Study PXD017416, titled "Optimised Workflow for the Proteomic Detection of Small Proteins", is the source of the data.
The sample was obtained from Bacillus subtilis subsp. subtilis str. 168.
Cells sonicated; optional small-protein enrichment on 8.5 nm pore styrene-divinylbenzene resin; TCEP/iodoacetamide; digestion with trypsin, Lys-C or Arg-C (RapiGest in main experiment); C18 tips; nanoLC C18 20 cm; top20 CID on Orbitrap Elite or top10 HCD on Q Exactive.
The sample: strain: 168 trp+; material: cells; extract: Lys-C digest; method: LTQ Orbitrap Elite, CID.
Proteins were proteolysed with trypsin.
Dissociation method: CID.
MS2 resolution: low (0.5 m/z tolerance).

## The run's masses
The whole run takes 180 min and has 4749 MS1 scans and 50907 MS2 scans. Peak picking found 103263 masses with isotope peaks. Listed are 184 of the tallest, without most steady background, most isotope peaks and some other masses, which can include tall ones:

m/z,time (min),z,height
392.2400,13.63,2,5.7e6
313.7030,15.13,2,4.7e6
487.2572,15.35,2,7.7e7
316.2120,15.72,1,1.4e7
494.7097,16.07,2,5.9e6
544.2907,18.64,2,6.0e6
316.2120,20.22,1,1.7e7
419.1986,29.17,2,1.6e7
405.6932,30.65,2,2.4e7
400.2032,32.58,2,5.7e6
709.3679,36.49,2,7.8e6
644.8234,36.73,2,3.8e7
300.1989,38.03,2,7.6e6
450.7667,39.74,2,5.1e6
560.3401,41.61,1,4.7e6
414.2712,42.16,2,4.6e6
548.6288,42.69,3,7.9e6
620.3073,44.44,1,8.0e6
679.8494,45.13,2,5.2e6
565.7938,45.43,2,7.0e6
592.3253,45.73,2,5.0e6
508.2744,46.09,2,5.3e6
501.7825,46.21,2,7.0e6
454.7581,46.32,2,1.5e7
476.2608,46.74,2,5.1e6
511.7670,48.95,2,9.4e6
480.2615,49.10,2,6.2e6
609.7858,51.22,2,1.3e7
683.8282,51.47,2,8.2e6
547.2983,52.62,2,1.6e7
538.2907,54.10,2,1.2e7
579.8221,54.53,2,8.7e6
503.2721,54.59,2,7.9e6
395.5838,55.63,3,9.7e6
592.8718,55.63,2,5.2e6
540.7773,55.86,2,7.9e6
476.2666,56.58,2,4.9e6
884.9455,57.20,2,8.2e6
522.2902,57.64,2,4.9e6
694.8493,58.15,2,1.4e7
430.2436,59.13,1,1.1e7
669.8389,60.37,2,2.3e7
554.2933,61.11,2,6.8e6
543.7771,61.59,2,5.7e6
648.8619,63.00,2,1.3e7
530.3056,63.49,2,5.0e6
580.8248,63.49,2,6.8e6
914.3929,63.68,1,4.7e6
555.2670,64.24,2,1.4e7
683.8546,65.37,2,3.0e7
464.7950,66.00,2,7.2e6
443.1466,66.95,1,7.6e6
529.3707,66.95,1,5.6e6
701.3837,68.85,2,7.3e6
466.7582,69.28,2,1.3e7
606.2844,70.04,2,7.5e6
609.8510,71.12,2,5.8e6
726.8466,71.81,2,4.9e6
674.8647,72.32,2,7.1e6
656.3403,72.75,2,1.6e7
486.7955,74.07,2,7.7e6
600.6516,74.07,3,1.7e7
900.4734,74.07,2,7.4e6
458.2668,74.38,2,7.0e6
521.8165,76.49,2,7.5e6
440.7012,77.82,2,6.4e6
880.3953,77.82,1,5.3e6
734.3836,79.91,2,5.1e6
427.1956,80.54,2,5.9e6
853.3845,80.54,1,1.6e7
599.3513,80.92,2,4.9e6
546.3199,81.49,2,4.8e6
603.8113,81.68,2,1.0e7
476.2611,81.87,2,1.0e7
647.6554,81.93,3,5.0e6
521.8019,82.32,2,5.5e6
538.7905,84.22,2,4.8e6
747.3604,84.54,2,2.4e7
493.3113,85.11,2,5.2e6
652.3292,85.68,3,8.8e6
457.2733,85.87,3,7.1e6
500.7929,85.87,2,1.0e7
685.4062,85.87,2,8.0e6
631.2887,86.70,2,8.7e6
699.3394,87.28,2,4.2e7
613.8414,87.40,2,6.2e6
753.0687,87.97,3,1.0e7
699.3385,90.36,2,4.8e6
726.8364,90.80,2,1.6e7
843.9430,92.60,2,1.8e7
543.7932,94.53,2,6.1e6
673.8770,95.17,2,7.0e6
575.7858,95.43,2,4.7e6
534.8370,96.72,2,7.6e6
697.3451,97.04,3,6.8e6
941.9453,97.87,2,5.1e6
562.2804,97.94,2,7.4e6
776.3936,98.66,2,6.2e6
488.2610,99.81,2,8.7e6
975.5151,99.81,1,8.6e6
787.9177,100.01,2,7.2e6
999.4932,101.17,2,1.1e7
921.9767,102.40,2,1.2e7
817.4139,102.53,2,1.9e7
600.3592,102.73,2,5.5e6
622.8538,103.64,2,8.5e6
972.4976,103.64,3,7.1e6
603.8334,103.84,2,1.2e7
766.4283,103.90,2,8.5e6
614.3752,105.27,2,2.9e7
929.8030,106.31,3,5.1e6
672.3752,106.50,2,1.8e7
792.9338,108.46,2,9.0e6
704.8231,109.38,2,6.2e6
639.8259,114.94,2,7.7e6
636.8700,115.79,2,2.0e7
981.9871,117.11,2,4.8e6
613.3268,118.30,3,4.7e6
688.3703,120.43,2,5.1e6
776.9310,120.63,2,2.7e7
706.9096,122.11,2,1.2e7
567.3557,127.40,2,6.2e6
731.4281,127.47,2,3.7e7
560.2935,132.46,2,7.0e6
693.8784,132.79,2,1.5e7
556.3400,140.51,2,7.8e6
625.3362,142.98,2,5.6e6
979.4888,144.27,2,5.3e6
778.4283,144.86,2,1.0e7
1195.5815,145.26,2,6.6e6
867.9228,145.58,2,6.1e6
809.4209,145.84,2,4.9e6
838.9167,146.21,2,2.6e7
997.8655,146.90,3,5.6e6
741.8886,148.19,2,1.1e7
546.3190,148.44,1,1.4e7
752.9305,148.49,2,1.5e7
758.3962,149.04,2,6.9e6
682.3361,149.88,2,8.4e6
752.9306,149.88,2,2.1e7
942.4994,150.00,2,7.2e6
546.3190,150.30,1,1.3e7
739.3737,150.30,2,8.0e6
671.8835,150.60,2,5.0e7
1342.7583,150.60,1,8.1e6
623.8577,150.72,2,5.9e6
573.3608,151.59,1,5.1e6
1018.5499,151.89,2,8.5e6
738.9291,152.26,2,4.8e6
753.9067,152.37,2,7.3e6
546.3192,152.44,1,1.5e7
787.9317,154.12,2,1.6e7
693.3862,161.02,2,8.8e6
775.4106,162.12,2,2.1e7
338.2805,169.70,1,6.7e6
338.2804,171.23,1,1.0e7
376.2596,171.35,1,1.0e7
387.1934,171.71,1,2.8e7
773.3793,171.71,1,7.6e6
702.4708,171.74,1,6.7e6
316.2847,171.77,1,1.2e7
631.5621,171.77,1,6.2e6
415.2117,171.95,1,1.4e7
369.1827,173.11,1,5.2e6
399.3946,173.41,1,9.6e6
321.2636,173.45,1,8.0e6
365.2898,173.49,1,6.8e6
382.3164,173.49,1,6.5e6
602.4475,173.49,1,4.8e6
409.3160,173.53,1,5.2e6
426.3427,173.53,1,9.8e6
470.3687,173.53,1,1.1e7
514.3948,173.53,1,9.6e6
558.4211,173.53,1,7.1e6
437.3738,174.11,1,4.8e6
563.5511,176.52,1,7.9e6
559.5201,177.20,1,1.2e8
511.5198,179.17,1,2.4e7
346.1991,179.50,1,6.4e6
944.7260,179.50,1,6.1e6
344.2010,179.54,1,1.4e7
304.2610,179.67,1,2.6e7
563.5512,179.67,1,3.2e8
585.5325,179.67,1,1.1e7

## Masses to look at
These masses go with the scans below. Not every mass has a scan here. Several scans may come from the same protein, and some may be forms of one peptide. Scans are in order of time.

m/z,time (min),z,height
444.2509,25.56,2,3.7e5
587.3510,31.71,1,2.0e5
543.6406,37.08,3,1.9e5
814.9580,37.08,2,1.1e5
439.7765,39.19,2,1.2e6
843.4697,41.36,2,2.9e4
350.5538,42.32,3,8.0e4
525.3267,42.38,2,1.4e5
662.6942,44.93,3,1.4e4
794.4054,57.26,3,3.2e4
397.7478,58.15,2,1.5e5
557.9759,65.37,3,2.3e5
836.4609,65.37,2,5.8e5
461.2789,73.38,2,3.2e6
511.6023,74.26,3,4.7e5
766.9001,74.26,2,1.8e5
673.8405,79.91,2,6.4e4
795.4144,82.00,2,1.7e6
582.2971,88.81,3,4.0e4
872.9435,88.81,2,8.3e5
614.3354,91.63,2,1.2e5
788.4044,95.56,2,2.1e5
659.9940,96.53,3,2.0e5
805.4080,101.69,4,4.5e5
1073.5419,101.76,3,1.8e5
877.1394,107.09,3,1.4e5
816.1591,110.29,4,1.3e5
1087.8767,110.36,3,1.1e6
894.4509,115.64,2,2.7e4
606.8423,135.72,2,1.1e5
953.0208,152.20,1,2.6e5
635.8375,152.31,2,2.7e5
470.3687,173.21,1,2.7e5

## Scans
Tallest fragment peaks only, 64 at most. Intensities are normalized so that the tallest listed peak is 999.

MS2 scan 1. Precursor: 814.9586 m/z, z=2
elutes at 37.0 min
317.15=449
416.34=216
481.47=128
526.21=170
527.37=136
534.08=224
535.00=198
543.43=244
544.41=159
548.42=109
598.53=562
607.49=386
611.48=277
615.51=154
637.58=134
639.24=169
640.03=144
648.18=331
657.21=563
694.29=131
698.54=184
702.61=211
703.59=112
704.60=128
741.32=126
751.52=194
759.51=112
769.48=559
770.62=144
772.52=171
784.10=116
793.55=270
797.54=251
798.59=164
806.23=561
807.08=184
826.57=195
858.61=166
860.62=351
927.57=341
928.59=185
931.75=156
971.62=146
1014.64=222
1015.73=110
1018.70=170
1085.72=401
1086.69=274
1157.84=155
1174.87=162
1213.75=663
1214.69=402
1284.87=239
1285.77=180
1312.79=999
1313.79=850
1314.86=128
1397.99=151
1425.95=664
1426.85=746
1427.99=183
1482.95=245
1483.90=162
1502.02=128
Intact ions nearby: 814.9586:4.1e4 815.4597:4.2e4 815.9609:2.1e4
Identified fragments: 317.15 y3 | 416.34 y4 | 544.41 y5 | 615.51 y6 | 702.61 y7 | 860.62 y9 | 931.75 y10 | 1018.70 y11 | 1174.87 y12 | 637.58 y13(2+) | 694.29 y14(2+) | 611.48 b6 | 698.54 b7 | 769.48 b8 | 826.57 b9 | 927.57 b10 | 1014.64 b11 | 1085.72 b12 | 543.43 b12(2+) | 1213.75 b13 | 607.49 b13(2+) | 1312.79 b14 | 657.21 b14(2+) | 1425.95 b15 | 1482.95 b16 | 751.52 b8-H2O | 806.23 prec-H2O(2+) | 703.59 y7 13C | 770.62 b8 13C | 928.59 b10 13C | 1015.73 b11 13C | 1086.69 b12 13C | 1214.69 b13 13C | 1313.79 b14 13C | 1483.90 b16 13C
Peptide matches:
1. GGQLVRSAGTSAQVLGK - confident
Protein: Large ribosomal subunit protein uL2 (rplB, P42919)

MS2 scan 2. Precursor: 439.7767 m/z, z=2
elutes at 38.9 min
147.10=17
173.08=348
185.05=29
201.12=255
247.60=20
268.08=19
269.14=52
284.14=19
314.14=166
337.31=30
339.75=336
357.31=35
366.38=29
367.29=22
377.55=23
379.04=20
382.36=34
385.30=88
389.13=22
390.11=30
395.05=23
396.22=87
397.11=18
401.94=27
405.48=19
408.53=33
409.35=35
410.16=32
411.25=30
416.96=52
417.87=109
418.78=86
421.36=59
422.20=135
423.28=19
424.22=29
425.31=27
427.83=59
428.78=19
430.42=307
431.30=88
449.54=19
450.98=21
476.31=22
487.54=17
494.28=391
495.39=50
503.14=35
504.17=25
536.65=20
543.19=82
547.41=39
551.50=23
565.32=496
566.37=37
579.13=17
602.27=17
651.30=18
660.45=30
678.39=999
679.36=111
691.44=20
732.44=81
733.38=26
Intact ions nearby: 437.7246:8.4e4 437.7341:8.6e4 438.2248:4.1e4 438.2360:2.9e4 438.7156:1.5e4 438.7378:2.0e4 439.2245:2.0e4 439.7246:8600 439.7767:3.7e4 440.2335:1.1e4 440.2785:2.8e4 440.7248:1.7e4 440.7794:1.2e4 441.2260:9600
Identified fragments: 147.10 y1 | 284.14 y2 | 494.28 y4 | 565.32 y5 | 678.39 y6 | 339.75 y6(2+) | 396.22 y7(2+) | 201.12 b2 | 314.14 b3 | 385.30 b4 | 732.44 b7 | 476.31 y4-H2O | 173.08 a2 | 430.42 prec-H2O(2+) | 495.39 y4 13C | 566.37 y5 13C | 679.36 y6 13C | 733.38 b7 13C
Peptide matches:
1. SLLAPLHK - confident
Protein: Large ribosomal subunit protein uL2 (rplB, P42919)

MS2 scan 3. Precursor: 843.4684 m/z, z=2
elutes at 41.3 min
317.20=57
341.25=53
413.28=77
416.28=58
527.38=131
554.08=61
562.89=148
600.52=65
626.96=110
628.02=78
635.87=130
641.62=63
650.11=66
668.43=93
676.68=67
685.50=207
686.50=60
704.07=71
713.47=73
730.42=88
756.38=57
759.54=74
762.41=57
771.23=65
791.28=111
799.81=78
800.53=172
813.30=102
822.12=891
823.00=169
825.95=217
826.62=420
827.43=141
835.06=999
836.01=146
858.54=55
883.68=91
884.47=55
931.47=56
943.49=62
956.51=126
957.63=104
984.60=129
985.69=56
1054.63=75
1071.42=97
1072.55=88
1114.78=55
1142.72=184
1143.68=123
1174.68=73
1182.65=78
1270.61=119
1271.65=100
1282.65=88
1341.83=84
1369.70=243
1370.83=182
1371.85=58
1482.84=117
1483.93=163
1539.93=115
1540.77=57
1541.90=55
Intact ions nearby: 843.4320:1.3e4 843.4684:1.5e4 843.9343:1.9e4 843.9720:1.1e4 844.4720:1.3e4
Relative to scan 1, this peptide measures about 57.02 Da heavier. Recurring here: that scan's y3, y4, y10 and y12. Shifted by that mass: scan 1's b6 to 668.43, b8 to 826.62, b9 to 883.68, b10 to 984.60, b11 to 1071.42.
Identified fragments: 317.20 y3 | 416.28 y4 | 931.47 y10 | 1174.68 y12 | 413.28 b4 | 668.43 b6 | 826.62 b8 | 883.68 b9 | 984.60 b10 | 1071.42 b11 | 1142.72 b12 | 1270.61 b13 | 635.87 b13(2+) | 1369.70 b14 | 1482.84 b15 | 1539.93 b16 | 1054.63 b11-NH3 | 956.51 a10 | 1114.78 a12 | 1341.83 a14 | 827.43 b8 13C | 985.69 b10 13C | 1143.68 b12 13C | 1271.65 b13 13C | 1370.83 b14 13C | 1540.77 b16 13C
Peptide matches:
1. [+57.0215]-GGQLVRSAGTSAQVLGK - tentative
Protein: Large ribosomal subunit protein uL2 (rplB, P42919), if the peptide is right

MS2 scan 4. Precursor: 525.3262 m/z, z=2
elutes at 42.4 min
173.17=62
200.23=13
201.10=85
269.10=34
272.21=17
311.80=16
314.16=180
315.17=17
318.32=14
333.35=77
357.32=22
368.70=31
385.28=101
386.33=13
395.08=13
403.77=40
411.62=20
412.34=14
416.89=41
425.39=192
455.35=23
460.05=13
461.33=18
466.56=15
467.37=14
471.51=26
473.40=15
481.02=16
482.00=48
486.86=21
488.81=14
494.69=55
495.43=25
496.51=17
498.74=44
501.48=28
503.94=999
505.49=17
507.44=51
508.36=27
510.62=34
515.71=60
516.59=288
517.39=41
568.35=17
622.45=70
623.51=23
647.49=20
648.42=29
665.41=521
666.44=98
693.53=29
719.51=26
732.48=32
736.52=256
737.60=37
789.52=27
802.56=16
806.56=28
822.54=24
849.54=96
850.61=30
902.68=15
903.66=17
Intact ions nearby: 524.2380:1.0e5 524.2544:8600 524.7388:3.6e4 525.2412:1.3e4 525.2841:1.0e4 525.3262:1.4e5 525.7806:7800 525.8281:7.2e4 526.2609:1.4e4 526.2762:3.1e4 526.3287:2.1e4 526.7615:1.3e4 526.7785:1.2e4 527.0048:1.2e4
Relative to scan 2, the neutral mass is about 171.10 Da heavier. Shared peaks include that scan's b2, b3, b4 and b7. Moved by the same mass, divided by the ion's charge: scan 2's y2 to 455.35 (y3 here), y4 to 665.41 (y5 here), y5 to 736.52 (y6 here), y6 to 849.54 (y7 here), y6(2+) to 425.39 (y7(2+) here).
Identified fragments: 455.35 y3 | 665.41 y5 | 333.35 y5(2+) | 736.52 y6 | 368.70 y6(2+) | 849.54 y7 | 425.39 y7(2+) | 482.00 y8(2+) | 201.10 b2 | 314.16 b3 | 385.28 b4 | 732.48 b7 | 648.42 y5-NH3 | 719.51 y6-NH3 | 173.17 a2 | 516.59 prec-H2O(2+) | 386.33 b4 13C | 666.44 y5 13C | 737.60 y6 13C | 850.61 y7 13C
Peptide matches:
1. SLLAPLHK[+43.0058]K - fairly confident
Protein: Large ribosomal subunit protein uL2 (rplB, P42919)

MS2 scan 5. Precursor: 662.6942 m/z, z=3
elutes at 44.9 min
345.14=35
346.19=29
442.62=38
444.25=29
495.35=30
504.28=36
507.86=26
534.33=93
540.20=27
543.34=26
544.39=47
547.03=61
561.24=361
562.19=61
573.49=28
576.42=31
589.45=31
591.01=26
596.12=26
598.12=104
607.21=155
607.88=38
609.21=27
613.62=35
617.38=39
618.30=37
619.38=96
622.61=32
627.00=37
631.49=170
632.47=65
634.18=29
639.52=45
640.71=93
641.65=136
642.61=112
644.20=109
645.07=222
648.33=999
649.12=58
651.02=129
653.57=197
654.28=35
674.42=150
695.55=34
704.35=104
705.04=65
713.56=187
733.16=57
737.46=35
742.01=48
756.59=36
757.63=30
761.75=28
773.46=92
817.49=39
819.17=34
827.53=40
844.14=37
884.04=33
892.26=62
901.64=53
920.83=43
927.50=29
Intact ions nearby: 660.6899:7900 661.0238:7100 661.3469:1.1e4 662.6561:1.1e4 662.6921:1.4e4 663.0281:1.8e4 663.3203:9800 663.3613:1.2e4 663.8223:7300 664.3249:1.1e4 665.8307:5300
Relative to scan 1, this peptide measures about 357.16 Da heavier. Shared peaks include that scan's b10 and b13(2+). Moved by the same mass: that scan's y3 to 674.42 (y6 here), y4 to 773.46 (y7 here), y5 to 901.64 (y8 here).
Identified fragments: 504.28 y4 | 561.24 y5 | 674.42 y6 | 773.46 y7 | 901.64 y8 | 645.07 y13(2+) | 927.50 b10 | 607.21 b13(2+) | 713.56 b15(2+) | 534.33 b12-H2O(2+) | 704.35 b15-H2O(2+) | 648.33 b14-H2O(2+) or b14-NH3(2+) | 562.19 y5 13C
Peptide matches:
1. GGQLVRSAGTSAQVLGK[+43.0058]EGK - fairly confident
Protein: Large ribosomal subunit protein uL2 (rplB, P42919)

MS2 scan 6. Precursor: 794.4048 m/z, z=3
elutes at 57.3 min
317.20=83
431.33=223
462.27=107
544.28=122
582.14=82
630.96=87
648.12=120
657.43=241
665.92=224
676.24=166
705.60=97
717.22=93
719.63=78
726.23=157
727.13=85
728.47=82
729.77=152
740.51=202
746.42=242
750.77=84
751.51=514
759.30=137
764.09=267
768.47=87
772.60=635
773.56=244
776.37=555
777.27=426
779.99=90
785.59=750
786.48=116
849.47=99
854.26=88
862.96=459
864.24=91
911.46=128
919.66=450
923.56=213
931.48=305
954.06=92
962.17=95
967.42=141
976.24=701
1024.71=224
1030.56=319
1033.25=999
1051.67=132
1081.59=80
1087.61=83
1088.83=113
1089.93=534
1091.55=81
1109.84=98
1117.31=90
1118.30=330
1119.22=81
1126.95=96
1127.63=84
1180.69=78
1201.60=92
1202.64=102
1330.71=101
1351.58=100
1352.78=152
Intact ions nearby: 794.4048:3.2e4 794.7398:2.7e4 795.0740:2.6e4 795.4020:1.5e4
Identified fragments: 431.33 y4 | 657.43 y6 | 786.48 y7 | 923.56 y8 | 462.27 y8(2+) | 1051.67 y9 | 1180.69 y10 | 648.12 y11(2+) | 676.24 y12(2+) | 726.23 y13(2+) | 954.06 y18(2+) | 746.42 b7 | 931.48 b9 | 1030.56 b10 | 1087.61 b11 | 1201.60 b12 | 1330.71 b13 | 665.92 b13(2+) | 729.77 b14(2+) | 862.96 b16(2+) | 919.66 b17(2+) | 976.24 b18(2+) | 1033.25 b19(2+) | 1089.93 b20(2+) | 1118.30 b21(2+) | 768.47 y7-H2O | 728.47 b7-H2O | 317.20 y3 or b6(2+) | 544.28 b11(2+) or y5
Peptide matches:
1. SAC[+57.0215]RASIGQVGNEQHELINIGK - confident
Protein: Large ribosomal subunit protein uL2 (rplB, P42919)

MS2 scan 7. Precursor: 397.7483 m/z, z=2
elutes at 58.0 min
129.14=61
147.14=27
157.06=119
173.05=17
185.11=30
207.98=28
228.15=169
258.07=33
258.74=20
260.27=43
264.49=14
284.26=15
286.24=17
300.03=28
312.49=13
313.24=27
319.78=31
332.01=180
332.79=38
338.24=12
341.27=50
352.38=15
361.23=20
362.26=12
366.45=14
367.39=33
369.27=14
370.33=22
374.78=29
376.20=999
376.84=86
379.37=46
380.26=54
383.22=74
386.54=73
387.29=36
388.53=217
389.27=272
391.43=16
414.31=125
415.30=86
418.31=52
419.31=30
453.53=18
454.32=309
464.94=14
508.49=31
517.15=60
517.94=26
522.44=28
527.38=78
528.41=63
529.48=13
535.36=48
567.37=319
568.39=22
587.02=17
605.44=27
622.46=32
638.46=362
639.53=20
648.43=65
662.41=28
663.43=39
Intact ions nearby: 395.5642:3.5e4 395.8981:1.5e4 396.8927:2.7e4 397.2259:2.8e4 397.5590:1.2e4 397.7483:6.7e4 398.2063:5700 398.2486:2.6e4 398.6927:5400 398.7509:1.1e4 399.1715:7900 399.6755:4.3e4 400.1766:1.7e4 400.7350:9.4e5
Identified fragments: 147.14 y1 | 454.32 y4 | 567.37 y5 | 228.15 b2 | 648.43 b6 | 129.14 y1-H2O | 313.24 a3 | 388.53 prec-H2O(2+) | 568.39 y5 13C
Peptide matches:
1. QVIIGHK - fairly confident
Protein: Uncharacterized protein (J5227_08125, A0A8I1WFM7)

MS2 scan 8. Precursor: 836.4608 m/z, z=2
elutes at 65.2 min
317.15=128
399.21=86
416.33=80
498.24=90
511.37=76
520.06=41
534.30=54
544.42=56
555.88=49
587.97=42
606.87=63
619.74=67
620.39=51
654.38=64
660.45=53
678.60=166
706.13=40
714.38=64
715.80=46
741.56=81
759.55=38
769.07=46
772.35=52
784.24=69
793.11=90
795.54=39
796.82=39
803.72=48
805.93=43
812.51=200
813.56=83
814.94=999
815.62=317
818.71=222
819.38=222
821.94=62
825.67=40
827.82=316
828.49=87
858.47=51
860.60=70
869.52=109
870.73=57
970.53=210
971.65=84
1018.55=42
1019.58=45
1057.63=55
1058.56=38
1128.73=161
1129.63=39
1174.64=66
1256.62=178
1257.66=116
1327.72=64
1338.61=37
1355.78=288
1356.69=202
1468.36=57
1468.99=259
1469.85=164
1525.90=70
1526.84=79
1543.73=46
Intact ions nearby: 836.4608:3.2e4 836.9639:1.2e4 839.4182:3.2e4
Against scan 1, this peptide measures about 43.00 Da heavier. Recurring here: scan 1's y3, y4, y5, y9, y11 and y12. Moved by the same mass: scan 1's b6 to 654.38, b7 to 741.56, b8 to 812.51, b9 to 869.52, b10 to 970.53.
Identified fragments: 317.15 y3 | 416.33 y4 | 544.42 y5 | 860.60 y9 | 1018.55 y11 | 1174.64 y12 | 587.97 y12(2+) | 399.21 b4 | 498.24 b5 | 654.38 b6 | 741.56 b7 | 812.51 b8 | 869.52 b9 | 970.53 b10 | 1057.63 b11 | 1128.73 b12 | 1256.62 b13 | 1355.78 b14 | 678.60 b14(2+) | 1468.99 b15 | 1525.90 b16 | 795.54 b8-NH3 | 1338.61 b14-NH3 | 1327.72 a14 | 827.82 prec-H2O(2+) | 813.56 b8 13C | 971.65 b10 13C | 1058.56 b11 13C | 1129.63 b12 13C | 1257.66 b13 13C | 1356.69 b14 13C | 1469.85 b15 13C | 1526.84 b16 13C
Peptide matches:
1. [+43.0058]-GGQLVRSAGTSAQVLGK - leaning
Protein: Large ribosomal subunit protein uL2 (rplB, P42919), if the peptide is right

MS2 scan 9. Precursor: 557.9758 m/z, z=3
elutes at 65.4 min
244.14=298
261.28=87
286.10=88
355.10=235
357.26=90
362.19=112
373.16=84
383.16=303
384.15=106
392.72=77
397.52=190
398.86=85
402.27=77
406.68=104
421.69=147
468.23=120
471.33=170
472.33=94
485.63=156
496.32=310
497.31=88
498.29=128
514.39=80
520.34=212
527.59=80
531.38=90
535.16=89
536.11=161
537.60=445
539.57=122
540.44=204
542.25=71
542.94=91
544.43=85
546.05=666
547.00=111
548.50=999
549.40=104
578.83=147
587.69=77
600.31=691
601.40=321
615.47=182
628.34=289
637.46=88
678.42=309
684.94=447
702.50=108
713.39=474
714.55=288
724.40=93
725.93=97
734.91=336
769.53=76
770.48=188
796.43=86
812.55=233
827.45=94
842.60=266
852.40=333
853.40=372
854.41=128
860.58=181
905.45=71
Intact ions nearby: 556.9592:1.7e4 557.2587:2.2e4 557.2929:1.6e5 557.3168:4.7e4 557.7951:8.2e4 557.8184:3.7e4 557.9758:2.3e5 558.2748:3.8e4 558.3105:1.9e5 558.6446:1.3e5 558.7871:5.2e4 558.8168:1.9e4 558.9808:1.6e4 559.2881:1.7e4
Compared with scan 1, the neutral mass is about 43.00 Da heavier. The peaks in common include that scan's y5, y6, y7 and y9. Shifted by that mass, divided by the ion's charge: that scan's b8 to 812.55, b14(2+) to 678.42.
Identified fragments: 544.43 y5 | 615.47 y6 | 702.50 y7 | 402.27 y8(2+) | 860.58 y9 | 286.10 b3 | 498.29 b5 | 812.55 b8 | 678.42 b14(2+) | 734.91 b15(2+) | 724.40 b7-NH3 | 637.46 y13(2+) or b6-NH3
Peptide matches:
1. [+43.0058]-GGQLVRSAGTSAQVLGK - leaning
Protein: Large ribosomal subunit protein uL2 (rplB, P42919), if the peptide is right

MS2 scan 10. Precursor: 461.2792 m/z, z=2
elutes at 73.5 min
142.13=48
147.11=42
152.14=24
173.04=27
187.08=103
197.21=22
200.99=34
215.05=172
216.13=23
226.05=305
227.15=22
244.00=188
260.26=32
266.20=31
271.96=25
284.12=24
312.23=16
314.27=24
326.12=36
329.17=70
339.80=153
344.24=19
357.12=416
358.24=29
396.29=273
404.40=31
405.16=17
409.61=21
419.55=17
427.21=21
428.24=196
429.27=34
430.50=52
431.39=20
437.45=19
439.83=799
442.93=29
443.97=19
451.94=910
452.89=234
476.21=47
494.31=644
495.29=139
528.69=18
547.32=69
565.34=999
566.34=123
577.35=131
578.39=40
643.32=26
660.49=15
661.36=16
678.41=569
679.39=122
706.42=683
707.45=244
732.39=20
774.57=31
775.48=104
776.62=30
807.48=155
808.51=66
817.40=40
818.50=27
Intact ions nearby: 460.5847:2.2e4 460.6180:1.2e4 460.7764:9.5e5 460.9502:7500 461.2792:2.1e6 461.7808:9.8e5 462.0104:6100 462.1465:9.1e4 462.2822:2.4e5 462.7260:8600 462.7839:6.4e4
Compared with scan 2, the neutral mass is about 43.00 Da heavier. Shared peaks include that scan's y1, y2, y4, y5, y6, y6(2+) and y7(2+). Shifted by that mass: that scan's b2 to 244.00, b3 to 357.12, b4 to 428.24, b7 to 775.48.
Identified fragments: 147.11 y1 | 284.12 y2 | 494.31 y4 | 565.34 y5 | 678.41 y6 | 339.80 y6(2+) | 396.29 y7(2+) | 244.00 b2 | 357.12 b3 | 428.24 b4 | 775.48 b7 | 266.20 y2-H2O | 547.32 y5-H2O | 774.57 y7-NH3 | 226.05 b2-H2O | 329.17 a3 | 451.94 prec-H2O(2+) | 358.24 b3 13C | 429.27 b4 13C | 495.29 y4 13C | 566.34 y5 13C | 679.39 y6 13C | 776.62 b7 13C
Peptide matches:
1. [+43.0058]-SLLAPLHK - fairly confident
Protein: Large ribosomal subunit protein uL2 (rplB, P42919)

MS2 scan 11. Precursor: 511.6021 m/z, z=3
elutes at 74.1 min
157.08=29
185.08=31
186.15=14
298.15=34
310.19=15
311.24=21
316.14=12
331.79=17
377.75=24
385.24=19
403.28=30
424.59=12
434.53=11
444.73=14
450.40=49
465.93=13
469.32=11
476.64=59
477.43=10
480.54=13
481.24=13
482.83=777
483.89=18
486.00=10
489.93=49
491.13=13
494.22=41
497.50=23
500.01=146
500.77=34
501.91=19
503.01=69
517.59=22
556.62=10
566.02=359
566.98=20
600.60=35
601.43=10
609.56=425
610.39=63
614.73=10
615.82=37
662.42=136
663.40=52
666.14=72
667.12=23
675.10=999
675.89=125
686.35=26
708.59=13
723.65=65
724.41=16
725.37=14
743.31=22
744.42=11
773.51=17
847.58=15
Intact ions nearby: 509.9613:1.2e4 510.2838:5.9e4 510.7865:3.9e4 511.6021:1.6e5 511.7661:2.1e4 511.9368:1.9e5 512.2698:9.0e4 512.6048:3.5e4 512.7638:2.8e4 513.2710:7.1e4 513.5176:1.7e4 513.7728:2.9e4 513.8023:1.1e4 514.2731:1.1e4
Identified fragments: 662.42 y6 | 566.02 y10(2+) | 609.56 y11(2+) | 675.10 y12(2+) | 723.65 y13(2+) | 482.83 y13(3+) | 185.08 b2 | 403.28 b4 | 686.35 b6 | 743.31 b7 | 298.15 b3-H2O | 157.08 a2 | 663.40 y6 13C | 744.42 b7 13C
Peptide matches:
1. SPMSPWGKPTLGFK - confident
Protein: Large ribosomal subunit protein uL2 (rplB, P42919)

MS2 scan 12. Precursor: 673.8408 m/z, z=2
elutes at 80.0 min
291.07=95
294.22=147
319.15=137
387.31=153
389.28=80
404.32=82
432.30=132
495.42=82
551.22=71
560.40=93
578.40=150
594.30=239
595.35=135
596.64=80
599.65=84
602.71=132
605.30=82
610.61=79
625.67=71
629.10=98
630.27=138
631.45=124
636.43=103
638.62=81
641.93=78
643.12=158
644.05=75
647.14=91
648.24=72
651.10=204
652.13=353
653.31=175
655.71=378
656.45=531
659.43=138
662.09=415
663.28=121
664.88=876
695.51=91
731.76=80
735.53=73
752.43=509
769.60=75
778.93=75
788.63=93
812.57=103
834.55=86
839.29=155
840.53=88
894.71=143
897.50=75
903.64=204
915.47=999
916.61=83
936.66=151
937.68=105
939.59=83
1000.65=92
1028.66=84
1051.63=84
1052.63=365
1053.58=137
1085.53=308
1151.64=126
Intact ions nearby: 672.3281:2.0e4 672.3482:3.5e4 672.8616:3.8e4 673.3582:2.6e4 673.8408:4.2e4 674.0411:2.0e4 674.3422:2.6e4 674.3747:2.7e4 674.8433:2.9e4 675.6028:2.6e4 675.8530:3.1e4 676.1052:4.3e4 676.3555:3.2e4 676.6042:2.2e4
Identified fragments: 594.30 y6 | 695.51 y7 | 752.43 y8 | 915.47 y9 | 1028.66 y10 | 1085.53 y11 | 319.15 b3 | 432.30 b4 | 897.50 y9-H2O | 404.32 a4 | 291.07 a3 or y3 | 664.88 prec-H2O(2+) | 916.61 y9 13C
Peptide matches:
1. FNGLYGTGFVSGK - confident
Protein: Peptidyl-tRNA hydrolase (pth, P37470)

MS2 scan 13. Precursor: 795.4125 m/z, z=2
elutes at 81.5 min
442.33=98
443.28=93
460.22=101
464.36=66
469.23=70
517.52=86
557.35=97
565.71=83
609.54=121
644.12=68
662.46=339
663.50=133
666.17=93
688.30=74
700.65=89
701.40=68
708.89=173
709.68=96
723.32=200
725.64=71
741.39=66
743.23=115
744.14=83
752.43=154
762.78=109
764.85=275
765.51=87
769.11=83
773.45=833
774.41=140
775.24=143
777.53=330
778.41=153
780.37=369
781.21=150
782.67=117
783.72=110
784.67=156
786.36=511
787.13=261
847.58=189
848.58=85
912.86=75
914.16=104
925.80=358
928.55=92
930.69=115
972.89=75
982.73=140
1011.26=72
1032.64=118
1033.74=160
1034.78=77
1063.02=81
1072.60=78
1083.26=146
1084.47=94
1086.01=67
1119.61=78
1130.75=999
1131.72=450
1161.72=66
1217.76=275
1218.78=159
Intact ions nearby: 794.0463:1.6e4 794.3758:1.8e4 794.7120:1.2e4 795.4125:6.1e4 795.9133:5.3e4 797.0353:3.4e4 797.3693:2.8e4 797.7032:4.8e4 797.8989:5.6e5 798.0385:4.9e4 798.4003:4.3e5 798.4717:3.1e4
Against scan 11, the neutral mass is about 57.03 Da heavier. Recurring here: that scan's y6 and y11(2+). Shifted by that mass: scan 11's b4 to 460.22.
Identified fragments: 464.36 y4 | 662.46 y6 | 847.58 y8 | 1033.74 y9 | 517.52 y9(2+) | 1130.75 y10 | 1217.76 y11 | 609.54 y11(2+) | 460.22 b4 | 557.35 b5 | 928.55 b8 | 442.33 b4-H2O | 786.36 prec-H2O(2+) | 663.50 y6 13C | 848.58 y8 13C | 1034.78 y9 13C | 1131.72 y10 13C | 1218.78 y11 13C
Peptide matches:
1. [+57.0215]-SPMSPWGKPTLGFK - fairly confident
Protein: Large ribosomal subunit protein uL2 (rplB, P42919)

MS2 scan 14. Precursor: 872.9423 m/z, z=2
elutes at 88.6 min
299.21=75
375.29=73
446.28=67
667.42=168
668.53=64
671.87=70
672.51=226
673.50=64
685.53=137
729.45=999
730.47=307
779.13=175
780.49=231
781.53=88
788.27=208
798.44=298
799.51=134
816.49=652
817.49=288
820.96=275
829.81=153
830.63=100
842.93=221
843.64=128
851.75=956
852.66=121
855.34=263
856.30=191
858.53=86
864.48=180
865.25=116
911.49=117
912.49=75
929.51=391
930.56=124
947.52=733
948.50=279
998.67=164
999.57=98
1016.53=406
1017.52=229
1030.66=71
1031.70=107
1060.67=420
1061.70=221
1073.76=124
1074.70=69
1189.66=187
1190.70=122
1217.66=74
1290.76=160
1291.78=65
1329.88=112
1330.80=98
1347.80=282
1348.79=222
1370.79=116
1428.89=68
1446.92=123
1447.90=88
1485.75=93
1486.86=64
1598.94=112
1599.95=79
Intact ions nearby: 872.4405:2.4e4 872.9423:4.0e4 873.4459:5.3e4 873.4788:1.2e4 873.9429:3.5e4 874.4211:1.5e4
Identified fragments: 375.29 y3 | 446.28 y4 | 672.51 y6 | 729.45 y7 | 816.49 y8 | 947.52 y9 | 1060.67 y10 | 1189.66 y11 | 1290.76 y12 | 1347.80 y13 | 1446.92 y14 | 299.21 b3 | 685.53 b7 | 929.51 b9 | 1016.53 b10 | 1370.79 b14 | 1485.75 b15 | 1598.94 b16 | 1428.89 y14-H2O | 779.13 y15-H2O(2+) | 667.42 b7-H2O | 780.49 b8-H2O | 911.49 b9-H2O | 798.44 b8 or y8-H2O | 673.50 y6 13C | 730.47 y7 13C | 781.53 b8-H2O 13C | 817.49 y8 13C | 930.56 b9 13C | 948.50 y9 13C | 1017.52 b10 13C | 1061.70 y10 13C | 1190.70 y11 13C | 1291.78 y12 13C | 1348.79 y13 13C | 1447.90 y14 13C | 1486.86 b15 13C | 1599.95 b16 13C
Peptide matches:
1. GIQVGTEIMSGPEADIK - confident
Protein: Large ribosomal subunit protein uL2 (rplB, P42919)

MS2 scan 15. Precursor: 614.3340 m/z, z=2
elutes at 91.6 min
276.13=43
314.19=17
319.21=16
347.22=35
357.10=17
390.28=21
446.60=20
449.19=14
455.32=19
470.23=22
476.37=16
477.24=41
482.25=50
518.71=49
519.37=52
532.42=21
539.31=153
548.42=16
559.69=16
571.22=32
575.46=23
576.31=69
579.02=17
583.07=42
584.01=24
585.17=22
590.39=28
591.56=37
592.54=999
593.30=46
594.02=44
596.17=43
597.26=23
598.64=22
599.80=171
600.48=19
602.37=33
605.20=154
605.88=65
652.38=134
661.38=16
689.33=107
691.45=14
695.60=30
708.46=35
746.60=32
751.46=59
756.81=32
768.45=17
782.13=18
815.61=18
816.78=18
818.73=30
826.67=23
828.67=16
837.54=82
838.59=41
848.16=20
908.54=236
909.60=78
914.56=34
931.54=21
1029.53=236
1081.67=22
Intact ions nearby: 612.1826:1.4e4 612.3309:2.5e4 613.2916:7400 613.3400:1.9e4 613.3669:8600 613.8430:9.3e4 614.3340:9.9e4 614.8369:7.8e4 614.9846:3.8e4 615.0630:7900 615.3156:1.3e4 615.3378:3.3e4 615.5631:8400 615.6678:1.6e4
Identified fragments: 482.25 y4 | 539.31 y5 | 652.38 y6 | 751.46 y7 | 914.56 y8 | 1029.53 y9 | 477.24 b4 | 576.31 b5 | 689.33 b6 | 1081.67 b10 | 605.20 prec-H2O(2+)
Peptide matches:
1. VVDYVLGSFTK - confident
Protein: Peptidyl-tRNA hydrolase (pth, P37470)

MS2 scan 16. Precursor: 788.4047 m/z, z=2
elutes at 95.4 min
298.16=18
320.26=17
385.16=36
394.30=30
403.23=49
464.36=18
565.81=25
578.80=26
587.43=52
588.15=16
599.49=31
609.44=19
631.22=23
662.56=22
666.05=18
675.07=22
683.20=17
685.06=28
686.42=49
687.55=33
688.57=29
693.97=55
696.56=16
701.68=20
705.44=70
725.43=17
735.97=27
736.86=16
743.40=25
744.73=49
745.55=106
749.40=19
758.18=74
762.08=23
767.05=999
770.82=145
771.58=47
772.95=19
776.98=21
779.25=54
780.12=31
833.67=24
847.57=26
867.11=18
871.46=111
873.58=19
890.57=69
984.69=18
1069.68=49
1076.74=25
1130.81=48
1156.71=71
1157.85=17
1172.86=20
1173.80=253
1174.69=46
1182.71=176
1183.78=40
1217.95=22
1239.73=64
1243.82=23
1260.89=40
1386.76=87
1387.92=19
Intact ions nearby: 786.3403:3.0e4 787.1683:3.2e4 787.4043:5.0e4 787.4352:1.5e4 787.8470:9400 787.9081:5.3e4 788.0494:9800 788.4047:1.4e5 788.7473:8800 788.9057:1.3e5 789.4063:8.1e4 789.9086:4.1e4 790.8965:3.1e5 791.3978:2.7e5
Identified fragments: nothing assigned
Peptide matches: unassigned

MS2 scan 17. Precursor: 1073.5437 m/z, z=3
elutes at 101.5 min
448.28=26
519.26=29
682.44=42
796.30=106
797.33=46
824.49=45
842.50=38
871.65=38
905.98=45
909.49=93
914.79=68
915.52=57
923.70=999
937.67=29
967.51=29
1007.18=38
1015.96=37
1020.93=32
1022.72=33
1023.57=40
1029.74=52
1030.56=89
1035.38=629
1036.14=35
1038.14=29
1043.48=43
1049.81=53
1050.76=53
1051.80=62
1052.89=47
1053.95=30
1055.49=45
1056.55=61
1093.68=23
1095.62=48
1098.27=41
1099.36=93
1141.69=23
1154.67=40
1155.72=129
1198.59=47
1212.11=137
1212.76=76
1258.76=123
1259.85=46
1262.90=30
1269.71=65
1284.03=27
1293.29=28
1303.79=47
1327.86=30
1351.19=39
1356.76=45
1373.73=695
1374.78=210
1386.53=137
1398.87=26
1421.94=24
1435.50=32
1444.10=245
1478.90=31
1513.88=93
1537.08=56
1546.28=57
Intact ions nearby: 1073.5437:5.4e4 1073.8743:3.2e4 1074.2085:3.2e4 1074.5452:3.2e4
Identified fragments: 448.28 y4 | 519.26 y5 | 682.44 y6 | 796.30 y7 | 909.49 y8 | 1022.72 y9 | 1093.68 y10 | 1478.90 y14 | 923.70 y17(2+) | 1262.90 y23(2+) | 1035.38 y29(3+) | 1095.62 b11 | 1258.76 b12 | 1373.73 b13 | 1007.18 b19(2+) | 1099.36 b21(2+) | 1155.72 b22(2+) | 1212.11 b23(2+) | 1386.53 b26(2+) | 1444.10 b27(2+) | 1356.76 b13-NH3 | 797.33 y7 13C | 1259.85 b12 13C | 1374.78 b13 13C
Peptide matches:
1. DGIPGRVATVEYDPNRSANIALINYADGEK - confident
Protein: Large ribosomal subunit protein uL2 (rplB, P42919)

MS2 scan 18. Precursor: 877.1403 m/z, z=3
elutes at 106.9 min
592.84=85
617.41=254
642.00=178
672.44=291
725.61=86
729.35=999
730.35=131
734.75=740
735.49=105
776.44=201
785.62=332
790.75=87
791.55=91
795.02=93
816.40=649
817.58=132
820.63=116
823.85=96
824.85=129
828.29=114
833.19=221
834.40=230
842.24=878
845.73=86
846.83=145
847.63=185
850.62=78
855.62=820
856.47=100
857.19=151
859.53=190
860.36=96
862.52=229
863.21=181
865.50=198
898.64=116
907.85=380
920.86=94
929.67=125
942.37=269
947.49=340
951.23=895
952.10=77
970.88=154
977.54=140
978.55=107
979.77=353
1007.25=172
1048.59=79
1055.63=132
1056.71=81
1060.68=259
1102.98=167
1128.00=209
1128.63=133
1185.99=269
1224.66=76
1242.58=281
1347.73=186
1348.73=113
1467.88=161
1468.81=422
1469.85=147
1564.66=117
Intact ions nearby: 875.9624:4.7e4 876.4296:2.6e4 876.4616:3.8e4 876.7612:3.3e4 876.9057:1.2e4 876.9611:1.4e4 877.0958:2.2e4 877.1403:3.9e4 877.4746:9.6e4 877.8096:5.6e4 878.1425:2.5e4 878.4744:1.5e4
Relative to scan 14, the neutral mass is about 884.53 Da heavier. Shared peaks include that scan's y6, y7, y8, y9, y10 and y13.
Identified fragments: 672.44 y6 | 729.35 y7 | 816.40 y8 | 947.49 y9 | 1060.68 y10 | 1347.73 y13 | 1007.25 y19(2+) | 617.41 b5 | 1055.63 b9 | 642.00 b11(2+) | 785.62 b14(2+) | 842.24 b15(2+) | 907.85 b16(2+) | 951.23 b17(2+) | 979.77 b18(2+) | 1128.00 b21(2+) | 1185.99 b22(2+) | 1242.58 b23(2+) | 833.19 b15-H2O(2+) | 898.64 b16-H2O(2+) | 730.35 y7 13C | 817.58 y8 13C | 1056.71 b9 13C | 1348.73 y13 13C
Peptide matches:
1. RYILAPK[+43.0058]GIQVGTEIMSGPEADIK - fairly confident
Protein: Large ribosomal subunit protein uL2 (rplB, P42919)

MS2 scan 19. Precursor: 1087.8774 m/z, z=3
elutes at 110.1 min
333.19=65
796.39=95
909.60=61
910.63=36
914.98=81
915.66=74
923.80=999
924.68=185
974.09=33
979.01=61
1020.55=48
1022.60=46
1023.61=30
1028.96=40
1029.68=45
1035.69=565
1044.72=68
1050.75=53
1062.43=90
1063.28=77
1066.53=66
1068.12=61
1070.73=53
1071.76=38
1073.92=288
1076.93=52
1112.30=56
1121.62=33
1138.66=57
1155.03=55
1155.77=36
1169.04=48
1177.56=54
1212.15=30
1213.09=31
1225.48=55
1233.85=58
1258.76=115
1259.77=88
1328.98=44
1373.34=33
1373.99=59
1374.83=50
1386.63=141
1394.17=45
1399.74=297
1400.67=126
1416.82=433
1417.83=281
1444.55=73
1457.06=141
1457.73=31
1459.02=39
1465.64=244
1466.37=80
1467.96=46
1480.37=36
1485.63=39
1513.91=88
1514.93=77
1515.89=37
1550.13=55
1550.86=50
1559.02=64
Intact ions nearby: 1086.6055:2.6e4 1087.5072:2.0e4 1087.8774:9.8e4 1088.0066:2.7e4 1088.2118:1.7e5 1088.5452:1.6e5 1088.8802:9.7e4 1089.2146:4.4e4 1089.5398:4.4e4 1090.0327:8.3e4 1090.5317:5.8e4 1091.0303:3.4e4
Identified fragments: 333.19 y3 | 796.39 y7 | 909.60 y8 | 1022.60 y9 | 923.80 y17(2+) | 1062.43 y19(2+) | 1035.69 y29(3+) | 1138.66 b11 | 1416.82 b13 | 1513.91 b14 | 1233.85 b23(2+) | 1465.64 b27(2+) | 1121.62 b11-NH3 | 1399.74 b13-NH3 | 1023.61 y9 13C | 1400.67 b13-NH3 13C | 1417.83 b13 13C | 1514.93 b14 13C
Peptide matches:
1. [+43.0058]-DGIPGRVATVEYDPNRSANIALINYADGEK - doubtful
Protein: Large ribosomal subunit protein uL2 (rplB, P42919), if the peptide is right

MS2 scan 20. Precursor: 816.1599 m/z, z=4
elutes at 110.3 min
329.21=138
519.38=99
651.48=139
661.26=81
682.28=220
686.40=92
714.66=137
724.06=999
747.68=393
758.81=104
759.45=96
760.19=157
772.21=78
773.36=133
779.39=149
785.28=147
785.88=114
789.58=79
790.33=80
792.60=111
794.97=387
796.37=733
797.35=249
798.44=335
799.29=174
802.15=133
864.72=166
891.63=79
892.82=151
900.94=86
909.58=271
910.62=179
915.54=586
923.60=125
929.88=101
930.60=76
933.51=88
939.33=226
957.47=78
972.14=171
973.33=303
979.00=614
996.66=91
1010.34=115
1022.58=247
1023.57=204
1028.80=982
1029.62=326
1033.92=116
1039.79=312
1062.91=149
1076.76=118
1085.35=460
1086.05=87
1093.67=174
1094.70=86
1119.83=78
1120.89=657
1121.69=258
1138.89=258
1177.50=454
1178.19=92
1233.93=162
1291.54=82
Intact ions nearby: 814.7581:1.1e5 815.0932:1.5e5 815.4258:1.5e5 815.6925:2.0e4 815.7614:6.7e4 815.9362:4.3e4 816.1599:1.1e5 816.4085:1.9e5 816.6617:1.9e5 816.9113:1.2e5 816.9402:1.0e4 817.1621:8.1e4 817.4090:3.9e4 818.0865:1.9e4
Identified fragments: 519.38 y5 | 682.28 y6 | 796.37 y7 | 909.58 y8 | 1022.58 y9 | 1093.67 y10 | 923.60 y17(2+) | 1062.91 y19(2+) | 329.21 b3 | 651.48 b12(2+) | 892.82 b16(2+) | 1028.80 b19(2+) | 686.40 b19(3+) | 1085.35 b20(2+) | 724.06 b20(3+) | 1120.89 b21(2+) | 747.68 b21(3+) | 1177.50 b22(2+) | 1233.93 b23(2+) | 915.54 b25(3+) | 891.63 y8-H2O | 797.35 y7 13C | 1023.57 y9 13C | 1094.70 y10 13C
Peptide matches:
1. [+43.0058]-DGIPGRVATVEYDPNRSANIALINYADGEK - doubtful
Protein: Large ribosomal subunit protein uL2 (rplB, P42919), if the peptide is right

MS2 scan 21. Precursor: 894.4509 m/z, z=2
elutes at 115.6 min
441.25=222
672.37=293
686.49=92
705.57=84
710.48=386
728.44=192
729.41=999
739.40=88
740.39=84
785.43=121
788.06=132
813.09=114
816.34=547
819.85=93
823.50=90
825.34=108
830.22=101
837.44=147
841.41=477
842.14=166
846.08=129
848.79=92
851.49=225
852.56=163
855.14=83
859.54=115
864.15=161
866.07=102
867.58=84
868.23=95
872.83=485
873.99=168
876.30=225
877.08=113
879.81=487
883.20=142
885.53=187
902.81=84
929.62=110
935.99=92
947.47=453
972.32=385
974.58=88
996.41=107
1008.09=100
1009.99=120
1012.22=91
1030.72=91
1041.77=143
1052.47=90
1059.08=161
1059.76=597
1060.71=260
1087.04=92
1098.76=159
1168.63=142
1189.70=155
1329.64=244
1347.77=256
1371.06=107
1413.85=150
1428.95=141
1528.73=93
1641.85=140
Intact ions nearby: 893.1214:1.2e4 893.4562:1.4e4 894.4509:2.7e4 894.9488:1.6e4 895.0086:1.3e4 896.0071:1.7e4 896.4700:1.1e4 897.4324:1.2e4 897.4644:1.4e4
Compared with scan 14, this peptide measures about 43.02 Da heavier. Recurring here: that scan's y6, y7, y8, y9, y11 and y13. Shifted by that mass: that scan's b7 to 728.44, b9 to 972.32, b10 to 1059.76, b14 to 1413.85, b15 to 1528.73.
Identified fragments: 672.37 y6 | 729.41 y7 | 816.34 y8 | 947.47 y9 | 1189.70 y11 | 1347.77 y13 | 788.06 y15(2+) | 441.25 b4 | 728.44 b7 | 841.41 b8 | 972.32 b9 | 1059.76 b10 | 1413.85 b14 | 1528.73 b15 | 1641.85 b16 | 1329.64 y13-H2O | 710.48 b7-H2O | 823.50 b8-H2O | 885.53 prec-H2O(2+)
Peptide matches:
1. [+43.0058]-GIQVGTEIMSGPEADIK - fairly confident
Protein: Large ribosomal subunit protein uL2 (rplB, P42919)

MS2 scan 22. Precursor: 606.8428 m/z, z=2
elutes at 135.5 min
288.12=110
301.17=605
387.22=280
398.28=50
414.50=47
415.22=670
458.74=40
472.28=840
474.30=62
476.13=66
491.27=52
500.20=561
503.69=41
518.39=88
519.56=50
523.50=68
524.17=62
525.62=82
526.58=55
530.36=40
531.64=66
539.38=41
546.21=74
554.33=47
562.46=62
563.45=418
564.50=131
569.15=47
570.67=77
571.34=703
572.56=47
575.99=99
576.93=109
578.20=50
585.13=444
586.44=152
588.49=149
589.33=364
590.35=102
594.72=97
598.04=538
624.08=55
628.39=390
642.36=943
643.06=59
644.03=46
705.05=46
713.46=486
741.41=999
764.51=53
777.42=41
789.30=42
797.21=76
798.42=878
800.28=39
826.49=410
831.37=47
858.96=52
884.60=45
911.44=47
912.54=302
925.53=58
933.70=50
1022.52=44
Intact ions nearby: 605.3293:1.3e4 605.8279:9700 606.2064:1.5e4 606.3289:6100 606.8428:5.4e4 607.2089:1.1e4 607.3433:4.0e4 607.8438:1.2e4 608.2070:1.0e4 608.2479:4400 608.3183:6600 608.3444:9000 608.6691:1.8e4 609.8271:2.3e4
Identified fragments: 301.17 y3 | 415.22 y4 | 472.28 y5 | 642.36 y7 | 713.46 y8 | 826.49 y9 | 925.53 y10 | 288.12 b2 | 387.22 b3 | 500.20 b4 | 571.34 b5 | 628.39 b6 | 741.41 b7 | 798.42 b8 | 912.54 b9 | 398.28 y4-NH3 | 598.04 prec-H2O(2+)
Peptide matches:
1. [+43.0058]-MLVIAGLGNPGK - fairly confident
Protein: Peptidyl-tRNA hydrolase (pth, P37470)

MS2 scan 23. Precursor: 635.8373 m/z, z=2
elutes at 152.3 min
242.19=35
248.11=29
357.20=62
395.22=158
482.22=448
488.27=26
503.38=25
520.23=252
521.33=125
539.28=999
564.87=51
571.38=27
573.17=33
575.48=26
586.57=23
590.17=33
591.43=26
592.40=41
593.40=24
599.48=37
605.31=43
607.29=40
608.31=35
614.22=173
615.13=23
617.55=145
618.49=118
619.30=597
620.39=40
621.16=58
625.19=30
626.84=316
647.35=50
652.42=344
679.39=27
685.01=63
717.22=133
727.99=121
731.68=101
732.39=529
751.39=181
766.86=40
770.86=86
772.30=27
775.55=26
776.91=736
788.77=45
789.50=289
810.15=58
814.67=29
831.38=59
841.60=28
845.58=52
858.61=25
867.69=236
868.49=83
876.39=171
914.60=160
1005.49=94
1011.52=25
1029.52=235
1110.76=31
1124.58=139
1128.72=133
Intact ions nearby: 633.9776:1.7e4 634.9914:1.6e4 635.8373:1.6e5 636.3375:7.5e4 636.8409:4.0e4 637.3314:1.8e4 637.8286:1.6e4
Against scan 15, the neutral mass is about 43.01 Da heavier. Recurring here: scan 15's y4, y5, y6, y7, y8 and y9. Shifted by that mass: that scan's b4 to 520.23, b5 to 619.30, b6 to 732.39, b10 to 1124.58.
Identified fragments: 248.11 y2 | 395.22 y3 | 482.22 y4 | 539.28 y5 | 652.42 y6 | 751.39 y7 | 914.60 y8 | 1029.52 y9 | 1128.72 y10 | 564.87 y10(2+) | 242.19 b2 | 357.20 b3 | 520.23 b4 | 619.30 b5 | 732.39 b6 | 789.50 b7 | 876.39 b8 | 1124.58 b10 | 1011.52 y9-H2O | 1005.49 b9-H2O | 626.84 prec-H2O(2+) | 620.39 b5 13C
Peptide matches:
1. [+43.0058]-VVDYVLGSFTK - fairly confident
Protein: Peptidyl-tRNA hydrolase (pth, P37470)

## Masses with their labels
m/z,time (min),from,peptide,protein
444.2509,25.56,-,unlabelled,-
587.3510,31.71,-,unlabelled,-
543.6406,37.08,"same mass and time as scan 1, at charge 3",GGQLVRSAGTSAQVLGK,rplB
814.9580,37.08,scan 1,GGQLVRSAGTSAQVLGK,rplB
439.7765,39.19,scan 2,SLLAPLHK,rplB
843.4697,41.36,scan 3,[+57.0215]-GGQLVRSAGTSAQVLGK (uncertain),"rplB, if the peptide is right"
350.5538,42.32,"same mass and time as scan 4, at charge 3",SLLAPLHK[+43.0058]K,rplB
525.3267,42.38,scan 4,SLLAPLHK[+43.0058]K,rplB
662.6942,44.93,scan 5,GGQLVRSAGTSAQVLGK[+43.0058]EGK,rplB
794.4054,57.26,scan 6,SAC[+57.0215]RASIGQVGNEQHELINIGK,rplB
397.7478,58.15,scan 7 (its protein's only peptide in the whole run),QVIIGHK,Uncharacterized protein (A0A8I1WFM7) (rests on one peptide)
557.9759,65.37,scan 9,[+43.0058]-GGQLVRSAGTSAQVLGK (uncertain),"rplB, if the peptide is right"
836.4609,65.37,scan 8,[+43.0058]-GGQLVRSAGTSAQVLGK (uncertain),"rplB, if the peptide is right"
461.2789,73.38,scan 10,[+43.0058]-SLLAPLHK,rplB
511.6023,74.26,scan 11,SPMSPWGKPTLGFK,rplB
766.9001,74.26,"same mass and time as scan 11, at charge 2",SPMSPWGKPTLGFK,rplB
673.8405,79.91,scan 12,FNGLYGTGFVSGK,pth
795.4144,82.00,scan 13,[+57.0215]-SPMSPWGKPTLGFK,rplB
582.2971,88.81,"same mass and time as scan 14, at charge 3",GIQVGTEIMSGPEADIK,rplB
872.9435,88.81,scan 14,GIQVGTEIMSGPEADIK,rplB
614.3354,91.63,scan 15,VVDYVLGSFTK,pth
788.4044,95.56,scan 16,unlabelled,-
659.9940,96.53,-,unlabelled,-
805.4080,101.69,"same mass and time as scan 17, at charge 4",DGIPGRVATVEYDPNRSANIALINYADGEK,rplB
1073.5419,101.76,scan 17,DGIPGRVATVEYDPNRSANIALINYADGEK,rplB
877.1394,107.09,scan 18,RYILAPK[+43.0058]GIQVGTEIMSGPEADIK,rplB
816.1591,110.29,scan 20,[+43.0058]-DGIPGRVATVEYDPNRSANIALINYADGEK (only a guess),"rplB, if the peptide is right"
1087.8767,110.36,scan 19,[+43.0058]-DGIPGRVATVEYDPNRSANIALINYADGEK (only a guess),"rplB, if the peptide is right"
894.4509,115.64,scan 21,[+43.0058]-GIQVGTEIMSGPEADIK,rplB
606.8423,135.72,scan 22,[+43.0058]-MLVIAGLGNPGK,pth
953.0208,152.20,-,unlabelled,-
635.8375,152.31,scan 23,[+43.0058]-VVDYVLGSFTK,pth
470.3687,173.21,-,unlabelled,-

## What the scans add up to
- Scans 1, 2, 4, 5, 6, 10, 11, 13, 14, 17, 18 and 21: 9 peptides of Large ribosomal subunit protein uL2 (rplB, P42919). These scans cover residues 32-40, 72-125, 151-170, 186-207 and 245-258 of its 277 residues. Scans 3, 8, 9, 19 and 20 may belong here too.
- Scans 12, 15, 22 and 23: 3 peptides of Peptidyl-tRNA hydrolase (pth, P37470). These scans cover residues 1-12, 42-54 and 142-152 of its 188 residues.